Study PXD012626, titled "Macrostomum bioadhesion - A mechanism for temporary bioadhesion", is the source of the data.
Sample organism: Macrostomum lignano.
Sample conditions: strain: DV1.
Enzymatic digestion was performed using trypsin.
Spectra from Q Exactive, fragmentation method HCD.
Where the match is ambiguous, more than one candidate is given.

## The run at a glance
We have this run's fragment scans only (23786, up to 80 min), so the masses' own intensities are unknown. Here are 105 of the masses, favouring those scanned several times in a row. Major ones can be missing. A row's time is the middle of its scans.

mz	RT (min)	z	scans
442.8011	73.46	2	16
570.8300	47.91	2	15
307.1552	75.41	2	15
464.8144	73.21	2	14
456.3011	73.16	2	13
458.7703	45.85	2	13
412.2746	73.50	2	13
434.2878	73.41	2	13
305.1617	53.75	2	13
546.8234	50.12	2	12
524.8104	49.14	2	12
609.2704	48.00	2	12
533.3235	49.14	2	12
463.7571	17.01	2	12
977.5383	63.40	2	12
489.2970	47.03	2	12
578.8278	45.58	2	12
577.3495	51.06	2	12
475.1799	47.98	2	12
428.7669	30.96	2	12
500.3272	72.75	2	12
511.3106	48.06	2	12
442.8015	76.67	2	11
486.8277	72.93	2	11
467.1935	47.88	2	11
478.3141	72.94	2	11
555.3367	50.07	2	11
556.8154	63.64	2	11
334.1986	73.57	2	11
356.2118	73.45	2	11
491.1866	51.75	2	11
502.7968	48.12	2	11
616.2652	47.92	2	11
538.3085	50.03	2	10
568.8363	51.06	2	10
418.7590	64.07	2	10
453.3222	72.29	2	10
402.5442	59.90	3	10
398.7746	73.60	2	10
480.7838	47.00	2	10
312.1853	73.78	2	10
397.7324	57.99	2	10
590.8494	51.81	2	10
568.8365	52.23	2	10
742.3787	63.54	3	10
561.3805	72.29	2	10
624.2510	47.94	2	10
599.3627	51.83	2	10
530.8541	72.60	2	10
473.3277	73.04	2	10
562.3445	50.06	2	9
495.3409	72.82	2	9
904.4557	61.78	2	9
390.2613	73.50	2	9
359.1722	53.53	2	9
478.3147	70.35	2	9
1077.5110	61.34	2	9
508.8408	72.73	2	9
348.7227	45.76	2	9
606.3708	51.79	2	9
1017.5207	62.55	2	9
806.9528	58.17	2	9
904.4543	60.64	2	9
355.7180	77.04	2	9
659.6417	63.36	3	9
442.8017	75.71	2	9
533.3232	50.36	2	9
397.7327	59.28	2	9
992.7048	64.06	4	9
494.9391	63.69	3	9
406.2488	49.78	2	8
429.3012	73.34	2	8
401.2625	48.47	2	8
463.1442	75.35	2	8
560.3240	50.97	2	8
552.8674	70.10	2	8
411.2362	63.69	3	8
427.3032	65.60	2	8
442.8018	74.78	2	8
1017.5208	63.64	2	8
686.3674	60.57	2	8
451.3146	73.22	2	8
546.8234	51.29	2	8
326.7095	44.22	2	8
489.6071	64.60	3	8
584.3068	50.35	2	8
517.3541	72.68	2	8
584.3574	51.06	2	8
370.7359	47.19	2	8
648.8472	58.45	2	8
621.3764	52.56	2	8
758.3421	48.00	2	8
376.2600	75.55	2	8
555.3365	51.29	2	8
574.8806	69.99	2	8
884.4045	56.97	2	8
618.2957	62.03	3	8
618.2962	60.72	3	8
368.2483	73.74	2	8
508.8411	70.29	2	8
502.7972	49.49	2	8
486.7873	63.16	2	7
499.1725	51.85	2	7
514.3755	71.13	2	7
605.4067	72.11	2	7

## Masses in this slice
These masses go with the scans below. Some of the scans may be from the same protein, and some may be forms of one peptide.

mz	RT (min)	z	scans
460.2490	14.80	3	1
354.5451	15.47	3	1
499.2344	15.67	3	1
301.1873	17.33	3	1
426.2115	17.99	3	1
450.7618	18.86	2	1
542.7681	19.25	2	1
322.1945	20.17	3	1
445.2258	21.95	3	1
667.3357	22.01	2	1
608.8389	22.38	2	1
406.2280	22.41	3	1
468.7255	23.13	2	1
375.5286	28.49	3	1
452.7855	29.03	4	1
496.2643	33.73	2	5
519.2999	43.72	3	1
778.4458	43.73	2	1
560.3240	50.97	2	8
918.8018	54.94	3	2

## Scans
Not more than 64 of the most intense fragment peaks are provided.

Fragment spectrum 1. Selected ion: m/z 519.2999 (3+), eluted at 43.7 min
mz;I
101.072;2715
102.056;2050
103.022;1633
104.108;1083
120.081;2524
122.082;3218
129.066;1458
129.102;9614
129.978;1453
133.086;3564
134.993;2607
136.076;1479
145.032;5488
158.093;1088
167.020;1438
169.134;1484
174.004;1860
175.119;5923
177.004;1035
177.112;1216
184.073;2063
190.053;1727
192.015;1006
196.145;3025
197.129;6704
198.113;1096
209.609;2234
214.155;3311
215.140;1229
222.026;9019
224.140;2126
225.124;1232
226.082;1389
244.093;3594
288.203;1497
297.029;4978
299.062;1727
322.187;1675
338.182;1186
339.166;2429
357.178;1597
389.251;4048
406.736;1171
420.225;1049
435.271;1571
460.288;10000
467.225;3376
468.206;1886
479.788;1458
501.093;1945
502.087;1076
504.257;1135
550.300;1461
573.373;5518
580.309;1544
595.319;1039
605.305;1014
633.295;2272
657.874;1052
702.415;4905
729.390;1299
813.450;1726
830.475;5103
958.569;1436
Possible sequences:
* QLNELKQELATLR 99%
From: Uncharacterized protein (BOX15_Mlig014543g2, A0A267E4I6)
Matched peaks:
| m/z | ion |
|---|---|
| 101.072 | a1 |
| 102.056 | Imm-E |
| 158.093 | y1-NH3 |
| 175.119 | y1 |
| 214.155 | a2 |
| 224.140 | b2-H2O |
| 225.124 | b2-NH3 |
| 288.203 | y2 |
| 338.182 | b3-H2O |
| 339.166 | b3-NH3 |
| 357.178 | int(LNE) |
| 389.251 | y3 |
| 406.736 | y7-H2O 2+ |
| 460.288 | y4 |
| 467.225 | b4-H2O |
| 468.206 | b4-NH3 |
| 479.788 | y8 2+ |
| 573.373 | y5 |
| 580.309 | b5-H2O |
| 657.874 | y11 2+ |
| 702.415 | y6 |
| 813.450 | y7-NH3 |
| 830.475 | y7 |
| 958.569 | y8 |

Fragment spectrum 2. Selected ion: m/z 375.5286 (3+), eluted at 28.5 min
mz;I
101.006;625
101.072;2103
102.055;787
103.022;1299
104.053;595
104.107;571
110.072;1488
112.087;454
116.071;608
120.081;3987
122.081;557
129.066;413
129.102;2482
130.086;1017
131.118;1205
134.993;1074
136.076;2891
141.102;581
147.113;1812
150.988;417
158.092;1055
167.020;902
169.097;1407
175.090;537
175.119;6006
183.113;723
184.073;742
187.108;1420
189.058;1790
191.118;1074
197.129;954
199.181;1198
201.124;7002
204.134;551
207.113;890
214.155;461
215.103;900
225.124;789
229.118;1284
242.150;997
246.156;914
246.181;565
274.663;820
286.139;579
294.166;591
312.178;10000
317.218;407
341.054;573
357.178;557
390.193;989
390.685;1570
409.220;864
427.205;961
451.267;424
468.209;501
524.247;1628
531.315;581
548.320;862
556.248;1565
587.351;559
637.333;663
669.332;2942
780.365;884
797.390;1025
Possible sequences:
* VDLQLEDHR 99%
From: Uncharacterized protein (BOX15_Mlig005825g1, A0A267DHG9)
Matched peaks:
| m/z | ion |
|---|---|
| 101.072 | Imm-Q |
| 102.055 | Imm-E |
| 110.072 | Imm-H |
| 112.087 | Imm-R-NH3 |
| 158.092 | y1-NH3 |
| 175.119 | y1 |
| 187.108 | a2 |
| 215.103 | b2 |
| 294.166 | y2-H2O |
| 312.178 | y2 |
| 357.178 | int(DLQ) |
| 390.193 | y6-H2O 2+ |
| 390.685 | y6-NH3 2+ |
| 427.205 | y3 |
| 556.248 | y4 |
| 669.332 | y5 |
| 780.365 | y6-NH3 |
| 797.390 | y6 |

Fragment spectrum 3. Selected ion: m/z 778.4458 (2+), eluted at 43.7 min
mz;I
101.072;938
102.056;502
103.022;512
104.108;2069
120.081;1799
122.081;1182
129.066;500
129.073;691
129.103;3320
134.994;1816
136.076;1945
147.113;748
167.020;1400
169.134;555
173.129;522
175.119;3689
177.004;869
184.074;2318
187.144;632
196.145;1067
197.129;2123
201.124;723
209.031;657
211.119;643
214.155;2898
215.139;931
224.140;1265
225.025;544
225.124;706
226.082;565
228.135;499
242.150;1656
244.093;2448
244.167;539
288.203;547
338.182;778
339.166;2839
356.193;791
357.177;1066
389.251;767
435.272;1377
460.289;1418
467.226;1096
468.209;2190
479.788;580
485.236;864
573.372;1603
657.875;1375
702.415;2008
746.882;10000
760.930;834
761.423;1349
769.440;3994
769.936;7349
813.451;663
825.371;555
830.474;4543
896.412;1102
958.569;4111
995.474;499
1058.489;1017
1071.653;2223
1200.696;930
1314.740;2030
Same neutral mass as scan 1, in a different charge state and at about the same time. The peaks in common include scan 1's y3, y4, y5, y6, y7, y8, y8 2+ and y11 2+.
Possible sequences:
* QLNELKQELATLR 99%
From: Uncharacterized protein (BOX15_Mlig014543g2, A0A267E4I6)
Matched peaks:
| m/z | ion |
|---|---|
| 101.072 | a1 |
| 102.056 | Imm-E |
| 175.119 | y1 |
| 187.144 | int(TL-CO) |
| 197.129 | int(TL-H2O) |
| 214.155 | a2 |
| 215.139 | int(TL) |
| 224.140 | b2-H2O |
| 225.124 | b2-NH3 |
| 226.082 | int(NE-H2O) |
| 228.135 | int(LN) |
| 242.150 | b2 |
| 244.093 | int(NE) |
| 288.203 | y2 |
| 338.182 | b3-H2O |
| 339.166 | b3-NH3 |
| 356.193 | b3 |
| 357.177 | int(LNE) |
| 389.251 | y3 |
| 460.289 | y4 |
| 467.226 | b4-H2O |
| 468.209 | b4-NH3 |
| 479.788 | y8 2+ |
| 485.236 | b4 |
| 573.372 | y5 |
| 657.875 | y11 2+ |
| 702.415 | y6 |
| 769.440 | precursor-H2O 2+ |
| 769.936 | precursor-NH3 2+ |
| 813.451 | y7-NH3 |
| 830.474 | y7 |
| 958.569 | y8 |
| 1071.653 | y9 |
| 1200.696 | y10 |
| 1314.740 | y11 |

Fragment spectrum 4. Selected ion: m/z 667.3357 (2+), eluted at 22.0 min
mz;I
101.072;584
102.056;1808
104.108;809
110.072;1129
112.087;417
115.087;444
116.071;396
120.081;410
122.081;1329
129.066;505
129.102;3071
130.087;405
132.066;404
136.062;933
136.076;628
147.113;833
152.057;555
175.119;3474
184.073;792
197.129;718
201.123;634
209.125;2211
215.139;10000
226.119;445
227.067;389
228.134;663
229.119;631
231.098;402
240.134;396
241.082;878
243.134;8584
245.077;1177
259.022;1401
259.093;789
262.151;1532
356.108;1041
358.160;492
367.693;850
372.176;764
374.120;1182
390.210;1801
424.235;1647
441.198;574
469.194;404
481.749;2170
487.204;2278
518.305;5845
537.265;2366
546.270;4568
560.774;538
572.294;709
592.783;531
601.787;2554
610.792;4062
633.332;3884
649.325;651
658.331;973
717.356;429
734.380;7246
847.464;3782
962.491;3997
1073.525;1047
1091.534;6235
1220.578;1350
Possible sequences:
* LEEDLTDKQSR 99%
From: PBPe domain-containing protein (A0A1I8IU11)
Matched peaks:
| m/z | ion |
|---|---|
| 101.072 | Imm-Q |
| 102.056 | Imm-E |
| 112.087 | Imm-R-NH3 |
| 175.119 | y1 |
| 201.123 | int(DL-CO) |
| 215.139 | a2 |
| 227.067 | int(ED-H2O) |
| 229.119 | int(DL) |
| 231.098 | int(EE-CO) |
| 241.082 | int(EE-H2O) |
| 243.134 | b2 |
| 245.077 | int(ED) |
| 259.093 | int(EE) |
| 262.151 | y2 |
| 356.108 | int(EED-H2O) |
| 358.160 | int(EDL) |
| 367.693 | y6 2+ |
| 372.176 | b3 |
| 374.120 | int(EED) |
| 390.210 | y3 |
| 424.235 | y7 2+ |
| 469.194 | b4-H2O |
| 481.749 | y8 2+ |
| 487.204 | b4 |
| 518.305 | y4 |
| 537.265 | y9-H2O 2+ |
| 546.270 | y9 2+ |
| 601.787 | y10-H2O 2+ |
| 610.792 | y10 2+ |
| 633.332 | y5 |
| 658.331 | precursor-H2O 2+ |
| 717.356 | y6-NH3 |
| 734.380 | y6 |
| 847.464 | y7 |
| 962.491 | y8 |
| 1073.525 | y9-H2O |
| 1091.534 | y9 |
| 1220.578 | y10 |

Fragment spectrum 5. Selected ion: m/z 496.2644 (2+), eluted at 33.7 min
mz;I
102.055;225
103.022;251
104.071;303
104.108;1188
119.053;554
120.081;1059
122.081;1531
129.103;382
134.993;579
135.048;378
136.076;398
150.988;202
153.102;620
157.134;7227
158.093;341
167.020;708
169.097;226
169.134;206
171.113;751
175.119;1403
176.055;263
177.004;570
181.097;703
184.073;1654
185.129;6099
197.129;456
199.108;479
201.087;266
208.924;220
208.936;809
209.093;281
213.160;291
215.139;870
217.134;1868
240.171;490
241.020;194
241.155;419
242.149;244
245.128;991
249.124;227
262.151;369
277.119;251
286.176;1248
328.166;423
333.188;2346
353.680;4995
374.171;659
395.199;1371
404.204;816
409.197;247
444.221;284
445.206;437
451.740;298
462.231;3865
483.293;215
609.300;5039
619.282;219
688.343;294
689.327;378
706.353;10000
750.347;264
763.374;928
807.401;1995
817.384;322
Possible sequences:
* ALTPFEASR 99%
From: Uncharacterized protein (BOX15_Mlig014543g2, A0A267E4I6)
Matched peaks:
| m/z | ion |
|---|---|
| 102.055 | Imm-E |
| 120.081 | Imm-F |
| 157.134 | a2 |
| 158.093 | y1-NH3 |
| 171.113 | int(TP-CO) |
| 175.119 | y1 |
| 181.097 | int(TP-H2O) |
| 185.129 | b2 |
| 197.129 | int(LT-H2O) |
| 199.108 | int(TP) |
| 201.087 | int(EA) |
| 215.139 | int(LT) |
| 245.128 | y2-NH3 |
| 249.124 | int(FE-CO) |
| 262.151 | y2 |
| 277.119 | int(FE) |
| 286.176 | b3 |
| 333.188 | y3 |
| 353.680 | y6 2+ |
| 374.171 | int(PFE) |
| 395.199 | y7-H2O 2+ |
| 404.204 | y7 2+ |
| 444.221 | y4-H2O |
| 445.206 | y4-NH3 |
| 451.740 | y8-H2O 2+ |
| 462.231 | y4 |
| 609.300 | y5 |
| 688.343 | y6-H2O |
| 689.327 | y6-NH3 |
| 706.353 | y6 |
| 807.401 | y7 |

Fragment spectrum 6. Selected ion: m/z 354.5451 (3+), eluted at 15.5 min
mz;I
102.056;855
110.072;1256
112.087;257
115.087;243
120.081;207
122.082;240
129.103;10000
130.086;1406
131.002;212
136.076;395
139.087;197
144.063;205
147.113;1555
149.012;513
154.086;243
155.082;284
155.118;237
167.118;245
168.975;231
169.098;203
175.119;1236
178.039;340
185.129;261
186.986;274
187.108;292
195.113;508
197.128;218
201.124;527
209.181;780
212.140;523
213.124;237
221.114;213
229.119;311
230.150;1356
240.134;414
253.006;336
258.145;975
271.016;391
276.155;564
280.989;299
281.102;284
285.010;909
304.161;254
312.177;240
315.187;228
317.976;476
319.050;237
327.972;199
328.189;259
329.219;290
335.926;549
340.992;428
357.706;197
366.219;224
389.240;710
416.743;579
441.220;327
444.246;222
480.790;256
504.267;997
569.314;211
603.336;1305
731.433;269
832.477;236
Possible sequences:
* TKTKVDLEK 99%
From: Uncharacterized protein (BOX15_Mlig014543g2, A0A267E4I6)
Matched peaks:
| m/z | ion |
|---|---|
| 102.056 | Imm-E |
| 129.103 | y1-H2O |
| 130.086 | y1-NH3 |
| 147.113 | y1 |
| 212.140 | b2-H2O |
| 213.124 | b2-NH3 |
| 230.150 | b2 |
| 258.145 | y2-H2O |
| 276.155 | y2 |
| 328.189 | b6-H2O 2+ |
| 329.219 | int(TKV) |
| 357.706 | y6-NH3 2+ |
| 366.219 | y6 2+ |
| 389.240 | y3 |
| 416.743 | y7 2+ |
| 444.246 | int(TKVD) |
| 480.790 | y8 2+ |
| 504.267 | y4 |
| 603.336 | y5 |
| 731.433 | y6 |
| 832.477 | y7 |

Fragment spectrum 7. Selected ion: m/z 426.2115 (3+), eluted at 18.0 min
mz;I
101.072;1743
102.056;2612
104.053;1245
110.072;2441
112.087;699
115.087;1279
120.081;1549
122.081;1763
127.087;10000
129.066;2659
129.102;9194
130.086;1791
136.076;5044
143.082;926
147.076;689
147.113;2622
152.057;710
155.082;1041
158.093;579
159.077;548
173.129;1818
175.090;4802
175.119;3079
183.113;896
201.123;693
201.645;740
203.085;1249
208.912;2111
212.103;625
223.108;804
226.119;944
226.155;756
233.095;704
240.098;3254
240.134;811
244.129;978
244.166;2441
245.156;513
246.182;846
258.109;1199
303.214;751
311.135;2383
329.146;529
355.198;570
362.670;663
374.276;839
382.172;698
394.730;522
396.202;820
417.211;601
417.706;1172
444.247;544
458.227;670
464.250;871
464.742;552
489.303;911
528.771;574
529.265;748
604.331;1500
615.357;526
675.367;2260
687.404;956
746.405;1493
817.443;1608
Possible sequences:
* AMEQAAADDKVK 99%
From: ACB domain-containing protein (BOX15_Mlig018253g1, A0A267EPD8)
Matched peaks:
| m/z | ion |
|---|---|
| 101.072 | Imm-Q |
| 102.056 | Imm-E |
| 104.053 | Imm-M |
| 129.102 | y1-H2O |
| 130.086 | y1-NH3 |
| 147.113 | y1 |
| 175.090 | a2 |
| 203.085 | b2 |
| 245.156 | y4 2+ |
| 246.182 | y2 |
| 258.109 | int(AAD) |
| 311.135 | int(EQA-H2O) |
| 329.146 | int(EQA) |
| 374.276 | y3 |
| 458.227 | int(DDKV) |
| 464.250 | y9-H2O 2+ |
| 464.742 | y9-NH3 2+ |
| 489.303 | y4 |
| 528.771 | y10-H2O 2+ |
| 529.265 | y10-NH3 2+ |
| 604.331 | y5 |
| 675.367 | y6 |
| 746.405 | y7 |
| 817.443 | y8 |

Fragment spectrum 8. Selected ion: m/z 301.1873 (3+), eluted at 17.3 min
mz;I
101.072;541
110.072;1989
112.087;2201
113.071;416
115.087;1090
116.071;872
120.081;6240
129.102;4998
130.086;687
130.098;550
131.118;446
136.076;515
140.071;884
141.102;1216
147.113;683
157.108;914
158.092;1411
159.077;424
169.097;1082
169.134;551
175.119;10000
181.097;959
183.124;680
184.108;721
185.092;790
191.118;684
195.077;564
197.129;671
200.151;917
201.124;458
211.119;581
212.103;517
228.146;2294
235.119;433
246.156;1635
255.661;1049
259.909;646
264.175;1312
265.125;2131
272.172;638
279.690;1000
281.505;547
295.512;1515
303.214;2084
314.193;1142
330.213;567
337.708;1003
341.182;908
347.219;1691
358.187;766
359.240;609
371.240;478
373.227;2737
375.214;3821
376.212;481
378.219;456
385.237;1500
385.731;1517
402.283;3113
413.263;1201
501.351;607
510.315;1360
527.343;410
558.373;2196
Possible sequences:
* RAFPVRR 95%
From: Uncharacterized protein (BOX15_Mlig014543g2, A0A267E4I6)
Matched peaks:
| m/z | ion |
|---|---|
| 112.087 | Imm-R-NH3 |
| 120.081 | Imm-F |
| 157.108 | y1-H2O |
| 158.092 | y1-NH3 |
| 169.134 | int(PV-CO) |
| 175.119 | y1 |
| 197.129 | int(PV) |
| 200.151 | a2 |
| 211.119 | b2-NH3 |
| 228.146 | b2 |
| 255.661 | y4-NH3 2+ |
| 264.175 | y4 2+ |
| 295.512 | precursor-NH3 3+ |
| 314.193 | y2-NH3 |
| 337.708 | y5 2+ |
| 347.219 | a3 |
| 358.187 | b3-NH3 |
| 373.227 | y6 2+ |
| 375.214 | b3 |
| 413.263 | y3-NH3 |
| 510.315 | y4-NH3 |
| 527.343 | y4 |

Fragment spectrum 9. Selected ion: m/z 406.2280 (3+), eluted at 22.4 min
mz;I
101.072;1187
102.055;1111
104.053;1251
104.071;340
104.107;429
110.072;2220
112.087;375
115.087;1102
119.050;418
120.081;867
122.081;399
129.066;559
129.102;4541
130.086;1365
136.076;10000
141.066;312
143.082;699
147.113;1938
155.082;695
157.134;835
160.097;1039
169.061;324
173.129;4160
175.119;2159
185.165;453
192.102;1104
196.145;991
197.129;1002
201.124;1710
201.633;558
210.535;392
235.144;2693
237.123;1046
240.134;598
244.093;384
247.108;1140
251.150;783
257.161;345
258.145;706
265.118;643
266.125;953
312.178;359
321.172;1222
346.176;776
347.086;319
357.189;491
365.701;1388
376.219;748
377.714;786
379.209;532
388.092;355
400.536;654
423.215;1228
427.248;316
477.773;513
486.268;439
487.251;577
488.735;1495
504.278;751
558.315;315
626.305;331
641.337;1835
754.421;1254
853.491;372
Possible sequences:
* VYTVIHQTQK 99%
From: Uncharacterized protein (BOX15_Mlig014543g2, A0A267E4I6)
Matched peaks:
| m/z | ion |
|---|---|
| 101.072 | Imm-Q |
| 110.072 | Imm-H |
| 129.102 | y1-H2O |
| 130.086 | y1-NH3 |
| 136.076 | Imm-Y |
| 147.113 | y1 |
| 173.129 | int(TV-CO) |
| 201.124 | int(TV) |
| 235.144 | a2 |
| 237.123 | int(YT-CO) |
| 247.108 | int(YT-H2O) |
| 251.150 | int(IH) |
| 257.161 | y2-H2O |
| 258.145 | y2-NH3 |
| 265.118 | int(YT) |
| 266.125 | int(HQ) |
| 321.172 | y5 2+ |
| 346.176 | b3-H2O |
| 376.219 | y3 |
| 377.714 | y6 2+ |
| 379.209 | int(IHQ) |
| 427.248 | y7 2+ |
| 477.773 | y8 2+ |
| 486.268 | y4-H2O |
| 487.251 | y4-NH3 |
| 504.278 | y4 |
| 641.337 | y5 |
| 754.421 | y6 |
| 853.491 | y7 |

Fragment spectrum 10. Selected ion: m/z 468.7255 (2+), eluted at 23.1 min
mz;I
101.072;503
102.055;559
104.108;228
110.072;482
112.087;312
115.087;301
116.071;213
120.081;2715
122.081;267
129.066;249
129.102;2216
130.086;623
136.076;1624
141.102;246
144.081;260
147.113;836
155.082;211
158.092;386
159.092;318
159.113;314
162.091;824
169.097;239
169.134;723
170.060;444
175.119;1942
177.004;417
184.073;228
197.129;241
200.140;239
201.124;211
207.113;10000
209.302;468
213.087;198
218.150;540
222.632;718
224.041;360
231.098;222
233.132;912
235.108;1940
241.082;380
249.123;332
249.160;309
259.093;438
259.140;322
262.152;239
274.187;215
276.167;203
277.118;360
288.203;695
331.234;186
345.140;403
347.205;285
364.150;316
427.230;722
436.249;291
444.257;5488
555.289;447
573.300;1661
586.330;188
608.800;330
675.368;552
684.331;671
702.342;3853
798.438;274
Possible sequences:
* SFEEPATR 99%
From: Uncharacterized protein (BOX15_Mlig005825g1, A0A267DHG9)
Matched peaks:
| m/z | ion |
|---|---|
| 102.055 | Imm-E |
| 112.087 | Imm-R-NH3 |
| 120.081 | Imm-F |
| 141.102 | int(PA-CO) |
| 158.092 | y1-NH3 |
| 169.097 | int(PA) |
| 175.119 | y1 |
| 207.113 | a2 |
| 222.632 | y4 2+ |
| 231.098 | int(EE-CO) |
| 235.108 | b2 |
| 241.082 | int(EE-H2O) |
| 249.123 | int(FE-CO) |
| 259.093 | int(EE) |
| 259.140 | y2-NH3 |
| 276.167 | y2 |
| 277.118 | int(FE) |
| 347.205 | y3 |
| 364.150 | b3 |
| 427.230 | y4-NH3 |
| 444.257 | y4 |
| 555.289 | y5-H2O |
| 573.300 | y5 |
| 684.331 | y6-H2O |
| 702.342 | y6 |

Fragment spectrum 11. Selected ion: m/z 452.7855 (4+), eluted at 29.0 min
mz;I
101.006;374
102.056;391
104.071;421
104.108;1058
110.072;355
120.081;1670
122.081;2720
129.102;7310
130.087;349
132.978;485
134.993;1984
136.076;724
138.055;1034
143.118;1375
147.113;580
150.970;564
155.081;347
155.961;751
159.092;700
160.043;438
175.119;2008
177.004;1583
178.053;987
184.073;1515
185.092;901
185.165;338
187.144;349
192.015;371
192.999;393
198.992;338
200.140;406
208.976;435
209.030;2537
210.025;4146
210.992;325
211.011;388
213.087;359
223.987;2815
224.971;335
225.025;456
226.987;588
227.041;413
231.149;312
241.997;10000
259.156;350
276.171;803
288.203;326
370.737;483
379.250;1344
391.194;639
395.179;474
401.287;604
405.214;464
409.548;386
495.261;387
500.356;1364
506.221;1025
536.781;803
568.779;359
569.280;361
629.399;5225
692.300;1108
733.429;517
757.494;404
Possible sequences: unidentified

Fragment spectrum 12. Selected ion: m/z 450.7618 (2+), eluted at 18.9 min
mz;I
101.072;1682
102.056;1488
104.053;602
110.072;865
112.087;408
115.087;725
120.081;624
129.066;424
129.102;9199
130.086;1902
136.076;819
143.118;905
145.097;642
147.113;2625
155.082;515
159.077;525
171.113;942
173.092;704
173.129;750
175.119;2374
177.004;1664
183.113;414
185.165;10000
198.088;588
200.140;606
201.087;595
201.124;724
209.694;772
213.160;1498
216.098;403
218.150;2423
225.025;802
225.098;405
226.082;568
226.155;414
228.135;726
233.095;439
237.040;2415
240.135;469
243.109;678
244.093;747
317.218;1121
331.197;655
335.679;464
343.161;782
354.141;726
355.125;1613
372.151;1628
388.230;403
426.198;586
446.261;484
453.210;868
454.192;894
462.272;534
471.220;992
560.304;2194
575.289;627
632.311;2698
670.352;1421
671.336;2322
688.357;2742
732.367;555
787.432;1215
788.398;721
Possible sequences:
* LVQNEVAK 99%
From: peptidylprolyl isomerase (A0A1I8GN01)
Matched peaks:
| m/z | ion |
|---|---|
| 101.072 | Imm-Q |
| 102.056 | Imm-E |
| 129.102 | y1-H2O |
| 130.086 | y1-NH3 |
| 147.113 | y1 |
| 185.165 | a2 |
| 200.140 | y2-H2O |
| 201.124 | y2-NH3 |
| 213.160 | b2 |
| 218.150 | y2 |
| 317.218 | y3 |
| 335.679 | y6-H2O 2+ |
| 343.161 | int(NEV) |
| 354.141 | int(QNE-H2O) |
| 372.151 | int(QNE) |
| 446.261 | y4 |
| 471.220 | int(VQNE) |
| 560.304 | y5 |
| 670.352 | y6-H2O |
| 671.336 | y6-NH3 |
| 688.357 | y6 |
| 787.432 | y7 |

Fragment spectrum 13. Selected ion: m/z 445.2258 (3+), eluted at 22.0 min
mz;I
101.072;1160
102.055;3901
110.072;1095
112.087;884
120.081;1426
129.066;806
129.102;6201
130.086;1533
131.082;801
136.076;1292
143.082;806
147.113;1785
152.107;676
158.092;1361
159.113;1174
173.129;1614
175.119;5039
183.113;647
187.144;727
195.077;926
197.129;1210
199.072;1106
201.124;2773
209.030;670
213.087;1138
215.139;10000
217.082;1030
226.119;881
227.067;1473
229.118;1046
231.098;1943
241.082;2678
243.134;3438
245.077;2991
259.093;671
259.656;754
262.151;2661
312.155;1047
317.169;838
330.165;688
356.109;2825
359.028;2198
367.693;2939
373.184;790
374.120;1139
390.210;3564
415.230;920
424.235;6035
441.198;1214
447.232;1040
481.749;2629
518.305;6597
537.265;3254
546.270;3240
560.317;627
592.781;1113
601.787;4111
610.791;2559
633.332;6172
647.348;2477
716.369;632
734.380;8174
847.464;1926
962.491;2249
The same neutral mass as scan 4, in a different charge state and at about the same time. Shared peaks include scan 4's y6, y6 2+, y7, y7 2+, y8, y8 2+, y9 2+ and y10 2+.
Possible sequences:
* LEEDLTDKQSR 99%
From: PBPe domain-containing protein (A0A1I8IU11)
Matched peaks:
| m/z | ion |
|---|---|
| 101.072 | Imm-Q |
| 102.055 | Imm-E |
| 112.087 | Imm-R-NH3 |
| 158.092 | y1-NH3 |
| 175.119 | y1 |
| 199.072 | int(TD-H2O) |
| 201.124 | int(DL-CO) |
| 215.139 | a2 |
| 217.082 | int(TD) |
| 227.067 | int(ED-H2O) |
| 229.118 | int(DL) |
| 231.098 | int(EE-CO) |
| 241.082 | int(EE-H2O) |
| 243.134 | b2 |
| 245.077 | int(ED) |
| 259.093 | int(EE) |
| 259.656 | y4 2+ |
| 262.151 | y2 |
| 312.155 | int(DLT-H2O) |
| 317.169 | y5 2+ |
| 330.165 | int(DLT) |
| 356.109 | int(EED-H2O) |
| 367.693 | y6 2+ |
| 373.184 | y3-NH3 |
| 374.120 | int(EED) |
| 390.210 | y3 |
| 415.230 | y7-H2O 2+ |
| 424.235 | y7 2+ |
| 481.749 | y8 2+ |
| 518.305 | y4 |
| 537.265 | y9-H2O 2+ |
| 546.270 | y9 2+ |
| 601.787 | y10-H2O 2+ |
| 610.791 | y10 2+ |
| 633.332 | y5 |
| 716.369 | y6-H2O |
| 734.380 | y6 |
| 847.464 | y7 |
| 962.491 | y8 |

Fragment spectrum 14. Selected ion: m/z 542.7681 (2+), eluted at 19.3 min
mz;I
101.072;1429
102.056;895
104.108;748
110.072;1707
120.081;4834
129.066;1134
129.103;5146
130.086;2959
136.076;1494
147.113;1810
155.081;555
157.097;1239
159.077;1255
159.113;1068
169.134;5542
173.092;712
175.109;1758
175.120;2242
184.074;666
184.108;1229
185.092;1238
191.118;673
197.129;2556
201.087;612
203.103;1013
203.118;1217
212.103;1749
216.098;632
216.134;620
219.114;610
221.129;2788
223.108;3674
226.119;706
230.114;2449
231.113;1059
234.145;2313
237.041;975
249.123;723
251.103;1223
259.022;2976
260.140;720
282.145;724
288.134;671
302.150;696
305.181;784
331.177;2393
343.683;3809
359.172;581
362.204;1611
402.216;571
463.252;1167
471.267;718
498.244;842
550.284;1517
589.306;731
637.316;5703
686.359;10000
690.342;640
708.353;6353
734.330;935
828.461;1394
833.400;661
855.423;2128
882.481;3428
Possible sequences:
* AGTFASSTGASK 99%
From: Tyrosine-protein kinase ephrin type A/B receptor-like domain-containing protein (BOX15_Mlig000890g4, A0A267FZ56)
Matched peaks:
| m/z | ion |
|---|---|
| 101.072 | a2 |
| 120.081 | Imm-F |
| 129.066 | b2 |
| 129.103 | y1-H2O |
| 130.086 | y1-NH3 |
| 147.113 | y1 |
| 212.103 | b3-H2O |
| 216.098 | int(GAS) |
| 216.134 | y2-H2O |
| 230.114 | b3 |
| 234.145 | y2 |
| 305.181 | y3 |
| 359.172 | b4-H2O |
| 362.204 | y4 |
| 463.252 | y5 |
| 498.244 | y11-H2O 2+ |
| 550.284 | y6 |
| 637.316 | y7 |
| 690.342 | y8-H2O |
| 708.353 | y8 |
| 855.423 | y9 |

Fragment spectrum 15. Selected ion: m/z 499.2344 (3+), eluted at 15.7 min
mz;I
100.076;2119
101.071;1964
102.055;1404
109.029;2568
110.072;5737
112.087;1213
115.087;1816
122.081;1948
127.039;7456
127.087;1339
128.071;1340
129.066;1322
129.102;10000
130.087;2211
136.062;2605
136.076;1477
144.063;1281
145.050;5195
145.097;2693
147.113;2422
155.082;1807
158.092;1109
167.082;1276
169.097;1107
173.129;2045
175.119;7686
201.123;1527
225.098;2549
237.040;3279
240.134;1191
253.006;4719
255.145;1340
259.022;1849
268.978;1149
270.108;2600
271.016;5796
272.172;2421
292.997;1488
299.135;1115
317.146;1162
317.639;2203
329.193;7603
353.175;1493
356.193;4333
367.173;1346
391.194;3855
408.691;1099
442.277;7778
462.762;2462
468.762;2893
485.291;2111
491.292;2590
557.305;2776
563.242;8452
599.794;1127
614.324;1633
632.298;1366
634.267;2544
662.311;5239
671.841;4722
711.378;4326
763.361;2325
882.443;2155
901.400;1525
Possible sequences:
* SHHSANVTVGDSER 99%
From: ethanolamine-phosphate cytidylyltransferase (BOX15_Mlig034139g1, A0A267GA91)
Matched peaks:
| m/z | ion |
|---|---|
| 102.055 | Imm-E |
| 110.072 | Imm-H |
| 112.087 | Imm-R-NH3 |
| 158.092 | y1-NH3 |
| 175.119 | y1 |
| 225.098 | b2 |
| 317.639 | b6 2+ |
| 367.173 | b7 2+ |
| 391.194 | y3 |
| 408.691 | b8-H2O 2+ |
| 563.242 | y5 |
| 634.267 | b6 |
| 662.311 | y6 |
| 763.361 | y7 |

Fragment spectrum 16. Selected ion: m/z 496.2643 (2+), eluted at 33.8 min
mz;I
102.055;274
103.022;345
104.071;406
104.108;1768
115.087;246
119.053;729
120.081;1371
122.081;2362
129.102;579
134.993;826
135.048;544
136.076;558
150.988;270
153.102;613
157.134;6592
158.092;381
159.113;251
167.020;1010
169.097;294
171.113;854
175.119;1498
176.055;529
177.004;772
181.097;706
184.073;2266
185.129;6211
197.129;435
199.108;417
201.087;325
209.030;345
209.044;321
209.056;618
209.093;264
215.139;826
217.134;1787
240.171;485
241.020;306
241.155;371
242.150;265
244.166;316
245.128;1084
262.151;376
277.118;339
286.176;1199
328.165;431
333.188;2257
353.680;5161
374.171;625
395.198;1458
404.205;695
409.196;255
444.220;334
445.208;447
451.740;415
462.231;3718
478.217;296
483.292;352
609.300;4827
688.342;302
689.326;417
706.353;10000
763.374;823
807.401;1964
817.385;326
Same precursor as scan 5 and at about the same time. Recurring here: that scan's y2, y3, y4, y5, y6, y6 2+, y7 and y7 2+.
Possible sequences:
* ALTPFEASR 99%
From: Uncharacterized protein (BOX15_Mlig014543g2, A0A267E4I6)
Matched peaks:
| m/z | ion |
|---|---|
| 102.055 | Imm-E |
| 120.081 | Imm-F |
| 157.134 | a2 |
| 158.092 | y1-NH3 |
| 171.113 | int(TP-CO) |
| 175.119 | y1 |
| 181.097 | int(TP-H2O) |
| 185.129 | b2 |
| 197.129 | int(LT-H2O) |
| 199.108 | int(TP) |
| 201.087 | int(EA) |
| 215.139 | int(LT) |
| 217.134 | int(PF-CO) |
| 245.128 | int(PF) |
| 262.151 | y2 |
| 277.118 | int(FE) |
| 286.176 | b3 |
| 333.188 | y3 |
| 353.680 | y6 2+ |
| 374.171 | int(PFE) |
| 395.198 | y7-H2O 2+ |
| 404.205 | y7 2+ |
| 444.220 | y4-H2O |
| 445.208 | y4-NH3 |
| 451.740 | y8-H2O 2+ |
| 462.231 | y4 |
| 609.300 | y5 |
| 688.342 | y6-H2O |
| 689.326 | y6-NH3 |
| 706.353 | y6 |
| 807.401 | y7 |

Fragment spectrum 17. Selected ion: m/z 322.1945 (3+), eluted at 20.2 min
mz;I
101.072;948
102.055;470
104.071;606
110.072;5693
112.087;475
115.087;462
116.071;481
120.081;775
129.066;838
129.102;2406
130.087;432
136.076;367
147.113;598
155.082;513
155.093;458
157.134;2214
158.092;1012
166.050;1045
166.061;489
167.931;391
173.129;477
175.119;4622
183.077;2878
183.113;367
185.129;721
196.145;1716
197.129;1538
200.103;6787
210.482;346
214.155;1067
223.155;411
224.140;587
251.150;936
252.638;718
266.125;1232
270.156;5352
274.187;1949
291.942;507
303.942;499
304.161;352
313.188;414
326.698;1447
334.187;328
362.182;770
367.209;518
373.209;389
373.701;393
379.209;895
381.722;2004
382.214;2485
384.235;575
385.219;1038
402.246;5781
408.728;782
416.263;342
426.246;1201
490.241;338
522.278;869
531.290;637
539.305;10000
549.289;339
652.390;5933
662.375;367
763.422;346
Possible sequences:
* LAQIHQVR 99%
From: Uncharacterized protein (BOX15_Mlig014543g2, A0A267E4I6)
Matched peaks:
| m/z | ion |
|---|---|
| 101.072 | Imm-Q |
| 110.072 | Imm-H |
| 112.087 | Imm-R-NH3 |
| 157.134 | a2 |
| 158.092 | y1-NH3 |
| 175.119 | y1 |
| 185.129 | b2 |
| 200.103 | int(AQ) |
| 223.155 | int(IH-CO) |
| 251.150 | int(IH) |
| 266.125 | int(HQ) |
| 270.156 | y4 2+ |
| 274.187 | y2 |
| 313.188 | b3 |
| 326.698 | y5 2+ |
| 379.209 | int(QIH) |
| 382.214 | y6-NH3 2+ |
| 384.235 | y3-H2O |
| 385.219 | y3-NH3 |
| 402.246 | y3 |
| 426.246 | y7 2+ |
| 522.278 | y4-NH3 |
| 539.305 | y4 |
| 652.390 | y5 |
| 763.422 | y6-NH3 |

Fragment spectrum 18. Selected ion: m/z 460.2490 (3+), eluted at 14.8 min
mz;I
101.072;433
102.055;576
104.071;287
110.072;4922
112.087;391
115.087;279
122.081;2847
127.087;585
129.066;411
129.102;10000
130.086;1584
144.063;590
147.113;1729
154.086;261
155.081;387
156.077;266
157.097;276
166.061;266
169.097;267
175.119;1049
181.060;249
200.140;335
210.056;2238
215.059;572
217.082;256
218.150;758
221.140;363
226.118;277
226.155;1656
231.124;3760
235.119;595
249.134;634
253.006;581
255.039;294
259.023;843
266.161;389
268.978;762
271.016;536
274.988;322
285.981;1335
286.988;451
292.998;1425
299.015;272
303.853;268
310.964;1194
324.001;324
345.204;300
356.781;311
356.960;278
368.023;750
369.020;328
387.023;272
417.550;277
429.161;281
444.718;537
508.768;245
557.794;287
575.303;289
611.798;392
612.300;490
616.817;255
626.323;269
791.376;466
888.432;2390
Possible sequences:
* KHPKPSEDELAK 99%
From: Uncharacterized protein (BOX15_Mlig013167g5, A0A267EC58)
Matched peaks:
| m/z | ion |
|---|---|
| 102.055 | Imm-E |
| 110.072 | Imm-H |
| 129.102 | y1-H2O |
| 130.086 | y1-NH3 |
| 147.113 | y1 |
| 200.140 | y2-H2O |
| 218.150 | y2 |
| 249.134 | b2-NH3 |
| 266.161 | b2 |
| 345.204 | b3-H2O |
| 417.550 | y11 3+ |
| 429.161 | int(PSED) |
| 444.718 | y8 2+ |
| 508.768 | y9 2+ |
| 575.303 | y5 |
| 616.817 | b11 2+ |
| 791.376 | y7 |
| 888.432 | y8 |

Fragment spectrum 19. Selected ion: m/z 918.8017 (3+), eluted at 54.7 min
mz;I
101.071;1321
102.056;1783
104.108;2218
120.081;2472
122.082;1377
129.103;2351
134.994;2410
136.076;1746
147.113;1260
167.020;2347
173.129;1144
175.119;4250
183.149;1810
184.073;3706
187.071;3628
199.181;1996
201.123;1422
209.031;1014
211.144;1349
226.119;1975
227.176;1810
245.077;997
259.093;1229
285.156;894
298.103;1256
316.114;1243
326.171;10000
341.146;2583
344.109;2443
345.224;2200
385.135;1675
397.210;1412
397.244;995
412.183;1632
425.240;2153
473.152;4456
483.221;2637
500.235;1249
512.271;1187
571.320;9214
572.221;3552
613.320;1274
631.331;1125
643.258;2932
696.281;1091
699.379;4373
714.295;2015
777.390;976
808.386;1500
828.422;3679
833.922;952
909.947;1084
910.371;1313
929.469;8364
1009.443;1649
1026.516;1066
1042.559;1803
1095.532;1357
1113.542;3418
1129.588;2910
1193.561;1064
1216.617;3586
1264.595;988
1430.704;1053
Possible sequences: no reliable match
Part of the spectrum fits: LLSSETPQDAAPIDVSSLTEQPEGIR (3+), giving y1 175.119, b2 227.176, y3 345.224, y5 571.320, b6 631.331, y6 699.379, y7 828.422, y8 929.469, y9 1042.559, b11 1113.542, y10 1129.588, y11 1216.617, y13 1430.704

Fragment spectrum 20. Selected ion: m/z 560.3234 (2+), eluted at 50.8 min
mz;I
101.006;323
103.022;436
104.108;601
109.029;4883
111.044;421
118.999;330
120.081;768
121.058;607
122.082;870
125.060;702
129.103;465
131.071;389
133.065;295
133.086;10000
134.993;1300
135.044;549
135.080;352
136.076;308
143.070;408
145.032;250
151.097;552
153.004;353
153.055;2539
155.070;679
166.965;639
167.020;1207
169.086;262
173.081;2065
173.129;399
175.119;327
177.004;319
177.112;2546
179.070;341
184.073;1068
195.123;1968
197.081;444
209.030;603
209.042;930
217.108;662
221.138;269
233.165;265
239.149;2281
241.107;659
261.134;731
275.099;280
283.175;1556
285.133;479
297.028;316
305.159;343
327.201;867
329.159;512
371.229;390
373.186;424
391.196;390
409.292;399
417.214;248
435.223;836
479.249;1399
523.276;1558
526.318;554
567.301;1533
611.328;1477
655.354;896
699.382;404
Possible sequences: no reliable match

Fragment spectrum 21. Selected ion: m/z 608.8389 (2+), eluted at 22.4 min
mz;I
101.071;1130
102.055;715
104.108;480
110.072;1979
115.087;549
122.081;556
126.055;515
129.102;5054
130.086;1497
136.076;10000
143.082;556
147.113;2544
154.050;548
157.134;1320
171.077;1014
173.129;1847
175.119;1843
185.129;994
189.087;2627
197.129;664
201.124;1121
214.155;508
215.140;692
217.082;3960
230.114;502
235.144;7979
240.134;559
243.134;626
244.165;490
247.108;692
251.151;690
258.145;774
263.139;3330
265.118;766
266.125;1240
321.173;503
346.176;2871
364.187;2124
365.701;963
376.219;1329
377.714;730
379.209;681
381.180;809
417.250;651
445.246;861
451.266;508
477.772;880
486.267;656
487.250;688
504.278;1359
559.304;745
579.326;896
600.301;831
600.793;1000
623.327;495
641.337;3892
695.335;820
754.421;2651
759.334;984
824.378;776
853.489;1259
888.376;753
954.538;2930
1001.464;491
Same neutral mass as scan 9, in a different charge state and at about the same time. Recurring here: scan 9's y3, y4, y5, y5 2+, y6, y6 2+, y7 and y8 2+.
Possible sequences:
* VYTVIHQTQK 99%
From: Uncharacterized protein (BOX15_Mlig014543g2, A0A267E4I6)
Matched peaks:
| m/z | ion |
|---|---|
| 101.071 | Imm-Q |
| 110.072 | Imm-H |
| 129.102 | y1-H2O |
| 130.086 | y1-NH3 |
| 136.076 | Imm-Y |
| 147.113 | y1 |
| 173.129 | int(TV-CO) |
| 201.124 | int(TV) |
| 230.114 | int(QT) |
| 235.144 | a2 |
| 247.108 | int(YT-H2O) |
| 251.151 | int(IH) |
| 258.145 | y2-NH3 |
| 263.139 | b2 |
| 265.118 | int(YT) |
| 266.125 | int(HQ) |
| 321.173 | y5 2+ |
| 346.176 | b3-H2O |
| 364.187 | b3 |
| 376.219 | y3 |
| 377.714 | y6 2+ |
| 379.209 | int(IHQ) |
| 445.246 | b4-H2O |
| 451.266 | int(TVIH) |
| 477.772 | y8 2+ |
| 486.267 | y4-H2O |
| 487.250 | y4-NH3 |
| 504.278 | y4 |
| 559.304 | y9 2+ |
| 623.327 | y5-H2O |
| 641.337 | y5 |
| 754.421 | y6 |
| 853.489 | y7 |
| 954.538 | y8 |

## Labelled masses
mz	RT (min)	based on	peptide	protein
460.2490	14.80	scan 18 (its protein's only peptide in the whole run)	KHPKPSEDELAK	Uncharacterized protein (A0A267EC58) (rests on one peptide)
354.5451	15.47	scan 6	TKTKVDLEK	Uncharacterized protein (A0A267E4I6)
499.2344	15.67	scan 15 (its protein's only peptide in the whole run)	SHHSANVTVGDSER	ethanolamine-phosphate cytidylyltransferase (A0A267GA91) (rests on one peptide)
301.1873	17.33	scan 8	RAFPVRR	Uncharacterized protein (A0A267E4I6)
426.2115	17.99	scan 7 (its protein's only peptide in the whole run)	AMEQAAADDKVK	ACB domain-containing protein (A0A267EPD8) (rests on one peptide)
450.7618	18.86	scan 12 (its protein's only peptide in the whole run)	LVQNEVAK	peptidylprolyl isomerase (A0A1I8GN01) (rests on one peptide)
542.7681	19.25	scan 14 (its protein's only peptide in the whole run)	AGTFASSTGASK	Tyrosine-protein kinase ephrin type A/B receptor-like domain-containing protein (A0A267FZ56) (rests on one peptide)
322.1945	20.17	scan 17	LAQIHQVR	Uncharacterized protein (A0A267E4I6)
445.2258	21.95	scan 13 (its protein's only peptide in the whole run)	LEEDLTDKQSR	PBPe domain-containing protein (A0A1I8IU11) (rests on one peptide)
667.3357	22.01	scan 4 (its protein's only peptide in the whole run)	LEEDLTDKQSR	PBPe domain-containing protein (A0A1I8IU11) (rests on one peptide)
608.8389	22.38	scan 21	VYTVIHQTQK	Uncharacterized protein (A0A267E4I6)
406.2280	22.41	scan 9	VYTVIHQTQK	Uncharacterized protein (A0A267E4I6)
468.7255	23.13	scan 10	SFEEPATR	Uncharacterized protein (A0A267DHG9)
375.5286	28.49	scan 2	VDLQLEDHR	Uncharacterized protein (A0A267DHG9)
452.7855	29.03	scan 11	unknown	-
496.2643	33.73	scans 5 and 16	ALTPFEASR	Uncharacterized protein (A0A267E4I6)
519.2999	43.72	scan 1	QLNELKQELATLR	Uncharacterized protein (A0A267E4I6)
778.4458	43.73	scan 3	QLNELKQELATLR	Uncharacterized protein (A0A267E4I6)
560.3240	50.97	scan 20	likely a PEG-type polymer or detergent, in a series 44.026 Da apart in neutral mass	-
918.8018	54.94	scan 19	unknown	-

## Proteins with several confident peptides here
- Scans 1, 3, 5, 6, 8, 9, 16, 17 and 21: 6 peptides of Uncharacterized protein (BOX15_Mlig014543g2, A0A267E4I6). These scans cover residues 13-34, 46-53, 59-68, 97-105 and 115-121 of its 126 residues.
- Scans 2 and 10: 2 peptides of Uncharacterized protein (BOX15_Mlig005825g1, A0A267DHG9). These scans cover residues 246-253 and 277-285 of its 424 residues.